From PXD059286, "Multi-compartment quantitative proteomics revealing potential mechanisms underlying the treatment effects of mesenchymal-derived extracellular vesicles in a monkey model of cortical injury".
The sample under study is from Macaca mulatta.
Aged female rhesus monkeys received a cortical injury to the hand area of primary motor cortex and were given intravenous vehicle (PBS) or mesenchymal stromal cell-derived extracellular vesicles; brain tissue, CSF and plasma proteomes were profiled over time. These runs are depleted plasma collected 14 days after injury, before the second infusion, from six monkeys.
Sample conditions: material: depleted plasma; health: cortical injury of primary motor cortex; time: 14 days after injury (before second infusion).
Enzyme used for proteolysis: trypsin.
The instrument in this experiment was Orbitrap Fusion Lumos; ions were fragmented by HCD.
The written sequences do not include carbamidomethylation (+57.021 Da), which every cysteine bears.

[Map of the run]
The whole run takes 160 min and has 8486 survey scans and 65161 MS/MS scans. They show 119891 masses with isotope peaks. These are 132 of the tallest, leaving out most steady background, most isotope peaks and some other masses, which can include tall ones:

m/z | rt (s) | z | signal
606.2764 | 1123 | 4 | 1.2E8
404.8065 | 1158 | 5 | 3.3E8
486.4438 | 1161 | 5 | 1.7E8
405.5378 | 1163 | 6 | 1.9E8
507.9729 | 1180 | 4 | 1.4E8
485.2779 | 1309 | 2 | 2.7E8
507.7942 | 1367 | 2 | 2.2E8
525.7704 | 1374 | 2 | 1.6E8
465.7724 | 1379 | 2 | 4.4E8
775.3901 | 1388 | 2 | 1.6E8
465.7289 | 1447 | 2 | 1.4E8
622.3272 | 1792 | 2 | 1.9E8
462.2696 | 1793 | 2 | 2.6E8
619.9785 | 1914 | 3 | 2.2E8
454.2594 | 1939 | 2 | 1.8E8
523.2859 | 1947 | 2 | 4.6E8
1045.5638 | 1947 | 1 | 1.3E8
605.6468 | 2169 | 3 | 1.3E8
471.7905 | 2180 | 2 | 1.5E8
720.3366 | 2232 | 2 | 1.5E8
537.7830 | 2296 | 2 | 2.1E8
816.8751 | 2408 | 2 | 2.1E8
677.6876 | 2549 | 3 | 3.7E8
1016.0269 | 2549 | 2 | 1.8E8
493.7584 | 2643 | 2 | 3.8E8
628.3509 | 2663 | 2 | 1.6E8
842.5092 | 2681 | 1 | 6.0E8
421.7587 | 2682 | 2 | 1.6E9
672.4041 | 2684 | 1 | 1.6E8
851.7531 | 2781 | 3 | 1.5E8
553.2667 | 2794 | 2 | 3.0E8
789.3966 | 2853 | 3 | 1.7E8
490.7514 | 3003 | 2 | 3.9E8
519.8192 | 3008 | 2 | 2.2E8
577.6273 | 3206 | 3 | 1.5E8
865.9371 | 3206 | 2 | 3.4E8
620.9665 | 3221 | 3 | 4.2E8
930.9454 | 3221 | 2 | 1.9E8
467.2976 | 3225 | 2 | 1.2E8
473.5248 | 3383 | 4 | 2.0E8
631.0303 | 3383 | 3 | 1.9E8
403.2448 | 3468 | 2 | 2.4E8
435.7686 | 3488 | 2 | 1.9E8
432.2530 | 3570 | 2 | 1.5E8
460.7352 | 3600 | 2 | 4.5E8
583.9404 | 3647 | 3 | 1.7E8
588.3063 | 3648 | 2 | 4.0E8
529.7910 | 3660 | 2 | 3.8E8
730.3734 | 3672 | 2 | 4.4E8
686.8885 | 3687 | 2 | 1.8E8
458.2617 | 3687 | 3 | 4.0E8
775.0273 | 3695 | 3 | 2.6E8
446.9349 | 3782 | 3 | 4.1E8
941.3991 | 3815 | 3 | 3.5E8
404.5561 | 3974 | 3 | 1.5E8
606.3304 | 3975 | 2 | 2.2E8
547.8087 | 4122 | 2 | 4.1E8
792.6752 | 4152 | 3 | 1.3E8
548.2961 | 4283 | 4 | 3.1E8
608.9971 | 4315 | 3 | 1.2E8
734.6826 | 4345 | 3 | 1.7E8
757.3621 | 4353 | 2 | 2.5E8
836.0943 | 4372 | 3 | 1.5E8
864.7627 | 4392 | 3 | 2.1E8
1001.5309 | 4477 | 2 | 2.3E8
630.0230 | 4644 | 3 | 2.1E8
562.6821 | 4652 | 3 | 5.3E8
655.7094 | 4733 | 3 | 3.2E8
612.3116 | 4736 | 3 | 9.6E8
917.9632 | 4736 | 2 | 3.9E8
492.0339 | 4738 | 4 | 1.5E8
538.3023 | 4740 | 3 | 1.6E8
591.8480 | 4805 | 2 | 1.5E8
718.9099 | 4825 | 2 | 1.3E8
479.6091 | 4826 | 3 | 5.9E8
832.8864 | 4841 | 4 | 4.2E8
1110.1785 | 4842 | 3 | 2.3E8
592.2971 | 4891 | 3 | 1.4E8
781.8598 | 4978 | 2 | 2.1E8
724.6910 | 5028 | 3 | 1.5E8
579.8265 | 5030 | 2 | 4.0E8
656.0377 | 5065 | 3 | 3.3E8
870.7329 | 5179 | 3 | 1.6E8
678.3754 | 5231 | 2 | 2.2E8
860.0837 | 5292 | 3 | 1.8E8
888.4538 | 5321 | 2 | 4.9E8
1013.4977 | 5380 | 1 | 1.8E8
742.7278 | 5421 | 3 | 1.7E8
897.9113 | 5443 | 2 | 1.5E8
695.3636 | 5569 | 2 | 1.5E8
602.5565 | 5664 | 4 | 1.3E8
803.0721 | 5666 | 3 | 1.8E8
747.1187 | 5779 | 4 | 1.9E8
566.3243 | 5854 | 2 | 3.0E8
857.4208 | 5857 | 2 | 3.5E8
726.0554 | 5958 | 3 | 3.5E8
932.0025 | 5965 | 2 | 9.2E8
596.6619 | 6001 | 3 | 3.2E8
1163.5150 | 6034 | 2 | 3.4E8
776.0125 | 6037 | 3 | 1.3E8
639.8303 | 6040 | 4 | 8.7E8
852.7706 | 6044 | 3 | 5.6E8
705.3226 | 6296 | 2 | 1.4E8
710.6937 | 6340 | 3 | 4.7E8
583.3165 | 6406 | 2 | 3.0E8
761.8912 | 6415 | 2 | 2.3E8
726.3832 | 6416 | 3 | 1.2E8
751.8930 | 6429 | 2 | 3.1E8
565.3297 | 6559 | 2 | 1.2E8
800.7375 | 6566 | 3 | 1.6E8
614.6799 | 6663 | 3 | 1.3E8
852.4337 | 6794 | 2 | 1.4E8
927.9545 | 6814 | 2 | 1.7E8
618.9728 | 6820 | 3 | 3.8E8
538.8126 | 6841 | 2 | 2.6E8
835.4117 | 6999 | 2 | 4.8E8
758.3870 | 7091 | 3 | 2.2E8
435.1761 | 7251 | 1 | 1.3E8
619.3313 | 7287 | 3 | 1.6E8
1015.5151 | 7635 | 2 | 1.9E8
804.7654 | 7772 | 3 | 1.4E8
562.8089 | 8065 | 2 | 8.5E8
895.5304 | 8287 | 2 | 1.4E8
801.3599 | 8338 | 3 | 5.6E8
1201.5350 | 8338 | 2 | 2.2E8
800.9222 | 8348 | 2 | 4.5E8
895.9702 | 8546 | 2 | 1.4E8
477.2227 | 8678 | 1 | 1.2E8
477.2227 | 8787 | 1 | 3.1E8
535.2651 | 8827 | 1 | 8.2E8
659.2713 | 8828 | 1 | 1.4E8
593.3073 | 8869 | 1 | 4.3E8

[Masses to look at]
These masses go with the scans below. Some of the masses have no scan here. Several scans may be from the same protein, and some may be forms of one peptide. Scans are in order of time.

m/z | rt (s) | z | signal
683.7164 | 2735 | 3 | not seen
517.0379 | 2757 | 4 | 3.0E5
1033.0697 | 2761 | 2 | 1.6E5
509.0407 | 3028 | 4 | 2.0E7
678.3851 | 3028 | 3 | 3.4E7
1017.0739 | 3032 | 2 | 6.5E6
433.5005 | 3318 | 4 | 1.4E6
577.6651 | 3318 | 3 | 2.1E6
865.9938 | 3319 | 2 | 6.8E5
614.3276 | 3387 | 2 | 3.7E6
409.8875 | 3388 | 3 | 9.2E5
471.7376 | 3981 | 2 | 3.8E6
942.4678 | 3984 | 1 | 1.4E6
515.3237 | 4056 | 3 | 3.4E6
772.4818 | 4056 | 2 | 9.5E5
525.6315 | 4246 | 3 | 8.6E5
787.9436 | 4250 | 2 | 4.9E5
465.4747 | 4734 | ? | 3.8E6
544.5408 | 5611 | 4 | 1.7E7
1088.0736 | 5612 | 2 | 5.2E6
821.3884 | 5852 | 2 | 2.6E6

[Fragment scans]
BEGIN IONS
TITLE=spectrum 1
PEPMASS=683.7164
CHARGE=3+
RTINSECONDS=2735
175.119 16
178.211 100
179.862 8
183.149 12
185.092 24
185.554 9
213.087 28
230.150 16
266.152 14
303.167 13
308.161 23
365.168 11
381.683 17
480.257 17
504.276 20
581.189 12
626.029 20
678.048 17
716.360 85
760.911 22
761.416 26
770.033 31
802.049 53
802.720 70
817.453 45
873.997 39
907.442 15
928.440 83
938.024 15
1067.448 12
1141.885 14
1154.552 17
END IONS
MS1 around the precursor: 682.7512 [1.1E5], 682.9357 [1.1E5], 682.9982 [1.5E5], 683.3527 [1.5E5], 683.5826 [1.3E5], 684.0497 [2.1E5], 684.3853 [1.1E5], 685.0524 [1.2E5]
Peak assignments: 175.119 = y1+, 303.167 = b3+, 480.257 = y8-H2O++, 678.048 = parent-NH3+++, 760.911 = y12++, 761.416 = y12++ iso1, 817.453 = y13++, 873.997 = y14++, 938.024 = b16++
Peptide: SSKIIHRIHW(+15.99)ESASLLR
P(correct): 0.35
Also possible: none close
Protein: Complement C3 (C3, H9EXI6), if the peptide is right

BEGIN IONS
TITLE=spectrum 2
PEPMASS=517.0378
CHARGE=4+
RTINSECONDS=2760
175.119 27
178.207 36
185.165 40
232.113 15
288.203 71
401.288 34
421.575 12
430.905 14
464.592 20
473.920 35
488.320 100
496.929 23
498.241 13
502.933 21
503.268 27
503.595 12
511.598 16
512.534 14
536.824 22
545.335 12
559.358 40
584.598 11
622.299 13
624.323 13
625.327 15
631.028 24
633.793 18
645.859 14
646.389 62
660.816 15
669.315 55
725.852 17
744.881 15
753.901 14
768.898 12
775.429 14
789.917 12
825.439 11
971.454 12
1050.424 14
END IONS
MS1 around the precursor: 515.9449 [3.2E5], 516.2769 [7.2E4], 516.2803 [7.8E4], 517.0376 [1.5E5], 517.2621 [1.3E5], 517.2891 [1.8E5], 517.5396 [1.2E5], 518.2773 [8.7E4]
Peak assignments: 175.119 = y1+, 288.203 = y2+, 401.288 = y3+, 430.905 = b10+++, 473.920 = b11+++, 488.320 = y4+, 502.933 = b12+++, 503.268 = b12+++ iso1, 512.534 = parent-H2O++++, 536.824 = b9++, 559.358 = y5+, 631.028 = y15+++, 645.859 = b10++, 646.389 = y6+, 753.901 = b12++, 768.898 = y12++, 775.429 = y7+
Peptide: SSKIIHRIHW(+31.99)ESASLLR
P(correct): 0.90
Also possible: none close
Protein: Complement C3 (C3, H9EXI6)

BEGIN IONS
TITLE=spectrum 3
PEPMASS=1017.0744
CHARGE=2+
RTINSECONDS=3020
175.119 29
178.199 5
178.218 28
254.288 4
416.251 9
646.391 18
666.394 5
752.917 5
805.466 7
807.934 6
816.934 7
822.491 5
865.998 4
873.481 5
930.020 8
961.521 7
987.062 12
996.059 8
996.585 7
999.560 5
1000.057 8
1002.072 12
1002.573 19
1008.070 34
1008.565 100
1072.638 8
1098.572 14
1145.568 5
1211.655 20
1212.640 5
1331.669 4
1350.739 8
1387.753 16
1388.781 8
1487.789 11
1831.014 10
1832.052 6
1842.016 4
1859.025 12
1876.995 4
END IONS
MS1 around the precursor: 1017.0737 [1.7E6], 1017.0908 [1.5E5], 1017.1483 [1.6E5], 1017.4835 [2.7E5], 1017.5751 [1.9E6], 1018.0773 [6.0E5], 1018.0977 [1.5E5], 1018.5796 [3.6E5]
Against scan 2, the neutral mass is about 31.99 Da lighter. Recurring here: that scan's y1+ and y6+. Shifted by that mass, divided by the ion's charge: that scan's y12++ to 752.917.
Peak assignments: 175.119 = y1+, 416.251 = b4+, 646.391 = y6+, 666.394 = b6+, 752.917 = y12++, 805.466 = b7-NH3+, 807.934 = b14-H2O++, 816.934 = b14++, 822.491 = b7+, 865.998 = y14++, 873.481 = b15++, 930.020 = b16++, 961.521 = y8+, 1008.070 = parent-H2O++, 1008.565 = parent-NH3++, 1072.638 = b9+, 1098.572 = y9+, 1211.655 = y10+, 1350.739 = y11-NH3+, 1387.753 = b11+, 1487.789 = y12-NH3+, 1842.016 = b16-NH3+, 1859.025 = b16+
Peptide: SSKIIHRIHWESASLLR
P(correct): 0.99
Also possible: none close
Protein: Complement C3 (C3, H9EXI6)

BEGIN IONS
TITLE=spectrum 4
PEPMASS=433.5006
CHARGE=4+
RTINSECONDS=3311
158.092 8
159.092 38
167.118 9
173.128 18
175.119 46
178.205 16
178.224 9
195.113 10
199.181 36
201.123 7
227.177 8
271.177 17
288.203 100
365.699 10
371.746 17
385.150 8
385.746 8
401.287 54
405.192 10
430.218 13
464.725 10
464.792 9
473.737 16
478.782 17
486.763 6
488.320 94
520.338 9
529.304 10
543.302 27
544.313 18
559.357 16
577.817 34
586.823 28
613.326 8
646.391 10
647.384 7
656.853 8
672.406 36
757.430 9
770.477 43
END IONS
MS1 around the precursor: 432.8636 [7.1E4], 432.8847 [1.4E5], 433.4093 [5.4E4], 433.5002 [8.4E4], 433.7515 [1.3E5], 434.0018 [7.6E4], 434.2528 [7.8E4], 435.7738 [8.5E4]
Compared with scan 3, the neutral mass is about 302.16 Da lighter. Recurring here: scan 3's y1+ and y6+. Moved by the same mass: scan 3's b7+ to 520.338 (b4+ here), b9+ to 770.477 (b6+ here).
Peak assignments: 158.092 = y1-NH3+, 159.092 = imm. W, 173.128 = internal SL-CO, 175.119 = y1+, 199.181 = a2+, 201.123 = internal SL, 227.177 = b2+, 271.177 = y2-NH3+, 288.203 = y2+, 385.746 = b6++, 401.287 = y3+, 478.782 = b7++, 488.320 = y4+, 520.338 = b4+, 543.302 = b8++, 544.313 = internal HRIH, 559.357 = y5+, 577.817 = b9-H2O++, 586.823 = b9++, 613.326 = b10-H2O++, 646.391 = y6+, 656.853 = b11-H2O++, 757.430 = y7-H2O+, 770.477 = b6+
Peptide: IIHRIHWESASLLR
P(correct): 0.99
Also possible: none close
Protein: Complement C3 (C3, H9EXI6)

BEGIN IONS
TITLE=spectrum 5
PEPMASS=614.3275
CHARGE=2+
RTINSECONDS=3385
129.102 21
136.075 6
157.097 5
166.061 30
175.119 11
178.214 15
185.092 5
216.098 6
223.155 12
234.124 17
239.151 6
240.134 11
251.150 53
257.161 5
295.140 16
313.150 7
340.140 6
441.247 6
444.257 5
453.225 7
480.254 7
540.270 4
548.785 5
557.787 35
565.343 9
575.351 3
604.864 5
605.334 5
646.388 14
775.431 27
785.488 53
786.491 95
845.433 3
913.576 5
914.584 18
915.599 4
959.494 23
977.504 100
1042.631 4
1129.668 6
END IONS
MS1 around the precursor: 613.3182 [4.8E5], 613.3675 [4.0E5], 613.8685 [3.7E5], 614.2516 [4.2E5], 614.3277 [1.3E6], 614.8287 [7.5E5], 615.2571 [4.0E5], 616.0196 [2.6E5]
Against scan 2, this peptide measures about 837.48 Da lighter. Shared peaks include scan 2's y1+, y6+ and y7+.
Peak assignments: 175.119 = y1+, 223.155 = a2+, 251.150 = b2+, 340.140 = internal HW(+15.99), 453.225 = b3+, 480.254 = y8-H2O++, 548.785 = y9-H2O++, 557.787 = y9++, 646.388 = y6+, 775.431 = y7+, 959.494 = y8-H2O+, 977.504 = y8+
Peptide: IHW(+15.99)ESASLLR
P(correct): 0.90
Also possible: none close
Protein: Complement C3 (C3, H9EXI6)

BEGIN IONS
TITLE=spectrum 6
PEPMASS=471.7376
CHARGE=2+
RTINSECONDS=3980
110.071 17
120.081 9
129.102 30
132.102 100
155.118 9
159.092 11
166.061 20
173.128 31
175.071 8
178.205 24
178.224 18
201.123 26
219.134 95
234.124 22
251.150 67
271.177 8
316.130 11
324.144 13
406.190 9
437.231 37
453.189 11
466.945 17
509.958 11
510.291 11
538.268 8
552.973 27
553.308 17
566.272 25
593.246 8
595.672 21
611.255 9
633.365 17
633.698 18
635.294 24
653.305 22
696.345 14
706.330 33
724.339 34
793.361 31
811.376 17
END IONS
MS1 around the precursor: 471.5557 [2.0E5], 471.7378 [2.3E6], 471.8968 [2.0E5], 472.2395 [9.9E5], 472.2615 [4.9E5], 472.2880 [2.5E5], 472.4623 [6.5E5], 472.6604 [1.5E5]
Peak assignments: 110.071 = imm. H, 132.102 = y1+, 159.092 = imm. W, 201.123 = y2-H2O+, 219.134 = y2+, 251.150 = b2+, 316.130 = internal WE, 324.144 = internal HW, 406.190 = b7++, 437.231 = b3+, 453.189 = internal HWE, 566.272 = b4+, 635.294 = b5-H2O+, 653.305 = b5+, 696.345 = a6+, 706.330 = b6-H2O+, 724.339 = b6+, 793.361 = b7-H2O+, 811.376 = b7+
Peptide: IHWESASL
P(correct): 0.99
Also possible: none close
Protein: Complement C3 (C3, H9EXI6)

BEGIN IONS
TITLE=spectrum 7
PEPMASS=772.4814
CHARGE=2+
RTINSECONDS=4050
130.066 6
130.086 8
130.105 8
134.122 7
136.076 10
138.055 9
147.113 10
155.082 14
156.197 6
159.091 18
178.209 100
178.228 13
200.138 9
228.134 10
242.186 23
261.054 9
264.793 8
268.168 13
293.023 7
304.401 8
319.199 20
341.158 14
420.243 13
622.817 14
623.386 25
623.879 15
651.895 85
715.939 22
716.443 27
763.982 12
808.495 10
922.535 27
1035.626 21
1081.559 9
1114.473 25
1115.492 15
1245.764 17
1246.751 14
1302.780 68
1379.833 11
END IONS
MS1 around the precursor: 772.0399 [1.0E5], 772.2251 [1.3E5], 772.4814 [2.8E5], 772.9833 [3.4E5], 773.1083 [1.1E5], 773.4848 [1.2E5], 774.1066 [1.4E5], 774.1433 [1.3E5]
Peak assignments: 130.086 = y1-NH3+, 147.113 = y1+, 155.082 = internal GP, 200.138 = y2-H2O+, 228.134 = internal LN, 242.186 = b2+, 268.168 = internal GPL, 319.199 = y3+, 420.243 = y4+, 623.386 = y11++, 651.895 = y12++, 715.939 = y13++, 716.443 = y13++ iso1, 763.982 = parent-NH3++, 808.495 = y7+, 922.535 = y8+, 1035.626 = y9+, 1245.764 = y11+, 1302.780 = y12+, 1379.833 = b13-H2O+
Peptide: LKGPLLNKFLTTAK
P(correct): 0.99
Also possible: none close
Protein: Complement C3 (C3, H9EXI6)

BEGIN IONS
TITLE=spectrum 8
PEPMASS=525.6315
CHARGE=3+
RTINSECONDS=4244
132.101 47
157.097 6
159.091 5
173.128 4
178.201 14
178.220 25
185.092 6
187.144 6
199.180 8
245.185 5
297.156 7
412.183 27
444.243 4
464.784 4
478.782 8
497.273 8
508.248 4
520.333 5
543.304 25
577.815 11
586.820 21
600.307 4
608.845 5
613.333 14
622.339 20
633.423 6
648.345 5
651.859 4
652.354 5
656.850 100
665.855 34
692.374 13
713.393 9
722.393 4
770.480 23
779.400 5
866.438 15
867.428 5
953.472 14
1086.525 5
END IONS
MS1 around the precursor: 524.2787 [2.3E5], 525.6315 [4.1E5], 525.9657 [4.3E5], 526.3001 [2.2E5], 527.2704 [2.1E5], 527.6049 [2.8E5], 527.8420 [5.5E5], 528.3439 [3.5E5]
Against scan 4, this peptide measures about 156.10 Da lighter. The peaks in common include that scan's b4+, b6+, b7++, b8++ and b9++. Moved by the same mass: that scan's y2+ to 132.101 (y1+ here), y3+ to 245.185 (y2+ here).
Peak assignments: 132.101 = y1+, 159.091 = imm. W, 199.180 = a2+, 245.185 = y2+, 478.782 = b7++, 520.333 = b4+, 543.304 = b8++, 577.815 = b9-H2O++, 586.820 = b9++, 613.333 = b10-H2O++, 622.339 = b10++, 633.423 = b5+, 656.850 = b11-H2O++, 665.855 = b11++, 713.393 = b12-H2O++, 722.393 = b12++, 770.480 = b6+
Peptide: IIHRIHWESASLL
P(correct): 0.99
Also possible: none close
Protein: Complement C3 (C3, H9EXI6)

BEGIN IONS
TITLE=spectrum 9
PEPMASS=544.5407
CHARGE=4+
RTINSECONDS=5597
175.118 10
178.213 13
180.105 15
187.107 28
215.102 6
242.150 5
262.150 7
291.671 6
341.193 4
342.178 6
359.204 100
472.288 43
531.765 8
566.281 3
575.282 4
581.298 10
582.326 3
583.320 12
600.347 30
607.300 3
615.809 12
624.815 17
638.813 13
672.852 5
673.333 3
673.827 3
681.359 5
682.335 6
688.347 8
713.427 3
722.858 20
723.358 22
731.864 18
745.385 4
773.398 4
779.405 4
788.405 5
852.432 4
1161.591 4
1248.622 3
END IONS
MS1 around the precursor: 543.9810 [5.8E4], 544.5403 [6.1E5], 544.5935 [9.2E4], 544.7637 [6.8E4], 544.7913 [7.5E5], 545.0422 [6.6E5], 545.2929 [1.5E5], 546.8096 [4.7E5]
Peak assignments: 175.118 = y1+, 180.105 = y3++, 187.107 = a2+, 215.102 = b2+, 242.150 = internal IQ, 262.150 = y2+, 291.671 = y5-H2O++, 341.193 = y3-H2O+, 342.178 = y3-NH3+, 359.204 = y3+, 472.288 = y4+, 581.298 = b10++, 583.320 = y5-NH3+, 600.347 = y5+, 638.813 = b11++, 688.347 = b12++, 713.427 = y6+, 722.858 = b13-H2O++, 723.358 = b13-H2O++ iso1, 731.864 = b13++, 779.405 = b14-H2O++, 788.405 = b14++, 852.432 = b15++, 1161.591 = b10+
Peptide: DVPDHKELNLDVSIQLPSR
P(correct): 0.50
Also possible: DVPDHKELNLDVSLQLPSR [0.50]
The sequence fits with Ile and with Leu.
Protein: Complement C3 (C3, H9EXI6)

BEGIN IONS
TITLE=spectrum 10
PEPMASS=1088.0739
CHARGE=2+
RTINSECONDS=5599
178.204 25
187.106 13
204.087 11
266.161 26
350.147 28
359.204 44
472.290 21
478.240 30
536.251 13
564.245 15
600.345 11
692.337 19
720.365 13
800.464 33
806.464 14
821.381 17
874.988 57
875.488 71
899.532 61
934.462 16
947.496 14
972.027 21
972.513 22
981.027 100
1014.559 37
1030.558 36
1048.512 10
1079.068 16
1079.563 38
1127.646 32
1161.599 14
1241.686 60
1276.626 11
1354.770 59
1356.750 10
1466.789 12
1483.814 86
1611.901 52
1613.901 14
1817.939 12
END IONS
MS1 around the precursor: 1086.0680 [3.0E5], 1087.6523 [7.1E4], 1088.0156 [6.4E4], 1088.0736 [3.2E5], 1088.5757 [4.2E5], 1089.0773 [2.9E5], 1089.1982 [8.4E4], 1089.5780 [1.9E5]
Peak assignments: 187.106 = a2+, 266.161 = internal HK, 350.147 = internal PDH, 359.204 = y3+, 472.290 = y4+, 478.240 = internal PDHK, 536.251 = a5+, 564.245 = b5+, 600.345 = y5+, 692.337 = b6+, 720.365 = internal PDHKEL, 800.464 = y7+, 806.464 = y14++, 821.381 = b7+, 874.988 = y15++, 875.488 = y15++ iso1, 899.532 = y8+, 934.462 = b8+, 972.027 = y17-H2O++, 972.513 = y17-NH3++, 981.027 = y17++, 1014.559 = y9+, 1030.558 = y18++, 1048.512 = b9+, 1079.068 = parent-H2O++, 1079.563 = parent-NH3++, 1127.646 = y10+, 1161.599 = b10+, 1241.686 = y11+, 1276.626 = b11+, 1354.770 = y12+, 1466.789 = y13-NH3+, 1483.814 = y13+, 1611.901 = y14+
Peptide: DVPDHKELNLDVSIQLPSR
P(correct): 0.50
Also possible: DVPDHKELNLDVSLQLPSR [0.50]
The sequence fits with Ile and with Leu.
Protein: Complement C3 (C3, H9EXI6)

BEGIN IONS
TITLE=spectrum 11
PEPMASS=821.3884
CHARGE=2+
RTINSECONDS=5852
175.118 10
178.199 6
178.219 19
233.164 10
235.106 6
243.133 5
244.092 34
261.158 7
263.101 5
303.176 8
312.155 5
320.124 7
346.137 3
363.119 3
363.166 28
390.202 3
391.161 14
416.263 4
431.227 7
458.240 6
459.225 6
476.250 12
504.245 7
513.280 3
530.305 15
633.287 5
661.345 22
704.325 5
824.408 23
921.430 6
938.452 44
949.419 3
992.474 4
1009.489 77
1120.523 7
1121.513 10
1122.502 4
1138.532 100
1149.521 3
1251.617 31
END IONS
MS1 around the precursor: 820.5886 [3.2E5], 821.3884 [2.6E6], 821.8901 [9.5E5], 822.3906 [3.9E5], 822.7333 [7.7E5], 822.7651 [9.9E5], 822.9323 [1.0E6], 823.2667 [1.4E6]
Peak assignments: 175.118 = y1+, 233.164 = internal FL-CO, 235.106 = internal DF-CO, 243.133 = internal LE, 244.092 = b3+, 261.158 = internal FL, 263.101 = internal DF, 303.176 = y2+, 320.124 = internal GDF, 363.166 = a4+, 390.202 = internal FLE, 391.161 = b4+, 416.263 = y3+, 476.250 = a5+, 504.245 = b5+, 513.280 = y4-NH3+, 530.305 = y4+, 633.287 = b6+, 661.345 = y5+, 704.325 = b7+, 824.408 = y6+, 921.430 = y7-NH3+, 938.452 = y7+, 1009.489 = y8+, 1120.523 = y9-H2O+, 1121.513 = y9-NH3+, 1138.532 = y9+, 1251.617 = y10+
Peptide: AGDFLEANYMNLQR
P(correct): 0.99
Also possible: none close
Protein: Complement C3 (C3, H9EXI6)

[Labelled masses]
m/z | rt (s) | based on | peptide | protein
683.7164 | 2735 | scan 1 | SSKIIHRIHW(+15.99)ESASLLR (only a guess) | Complement C3 (H9EXI6), if the peptide is right
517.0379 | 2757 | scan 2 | SSKIIHRIHW(+31.99)ESASLLR | Complement C3 (H9EXI6)
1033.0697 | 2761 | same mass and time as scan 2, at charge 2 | SSKIIHRIHW(+31.99)ESASLLR | Complement C3 (H9EXI6)
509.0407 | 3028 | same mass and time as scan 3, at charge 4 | SSKIIHRIHWESASLLR | Complement C3 (H9EXI6)
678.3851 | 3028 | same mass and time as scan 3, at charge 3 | SSKIIHRIHWESASLLR | Complement C3 (H9EXI6)
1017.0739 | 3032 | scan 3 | SSKIIHRIHWESASLLR | Complement C3 (H9EXI6)
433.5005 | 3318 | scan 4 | IIHRIHWESASLLR | Complement C3 (H9EXI6)
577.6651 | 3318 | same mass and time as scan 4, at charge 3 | IIHRIHWESASLLR | Complement C3 (H9EXI6)
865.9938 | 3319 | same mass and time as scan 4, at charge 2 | IIHRIHWESASLLR | Complement C3 (H9EXI6)
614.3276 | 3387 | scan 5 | IHW(+15.99)ESASLLR | Complement C3 (H9EXI6)
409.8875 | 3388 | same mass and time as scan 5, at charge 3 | IHW(+15.99)ESASLLR | Complement C3 (H9EXI6)
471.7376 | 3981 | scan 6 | IHWESASL | Complement C3 (H9EXI6)
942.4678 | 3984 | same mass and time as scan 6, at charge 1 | IHWESASL | Complement C3 (H9EXI6)
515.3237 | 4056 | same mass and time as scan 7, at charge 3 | LKGPLLNKFLTTAK | Complement C3 (H9EXI6)
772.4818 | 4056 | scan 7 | LKGPLLNKFLTTAK | Complement C3 (H9EXI6)
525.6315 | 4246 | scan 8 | IIHRIHWESASLL | Complement C3 (H9EXI6)
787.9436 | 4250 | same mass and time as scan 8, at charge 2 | IIHRIHWESASLL | Complement C3 (H9EXI6)
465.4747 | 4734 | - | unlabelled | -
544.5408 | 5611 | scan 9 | DVPDHKELNLDVSIQLPSR (I or L uncertain) | Complement C3 (H9EXI6)
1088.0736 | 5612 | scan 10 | DVPDHKELNLDVSIQLPSR (I or L uncertain) | Complement C3 (H9EXI6)
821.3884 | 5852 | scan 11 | AGDFLEANYMNLQR | Complement C3 (H9EXI6)

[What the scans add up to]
- Scans 2, 3, 4, 5, 6, 7, 8, 9, 10 and 11: 8 peptides of Complement C3 (C3, H9EXI6). These scans cover residues 1172-1185, 1202-1215 and 1285-1320 of its 1663 residues. Scan 1 may belong here too.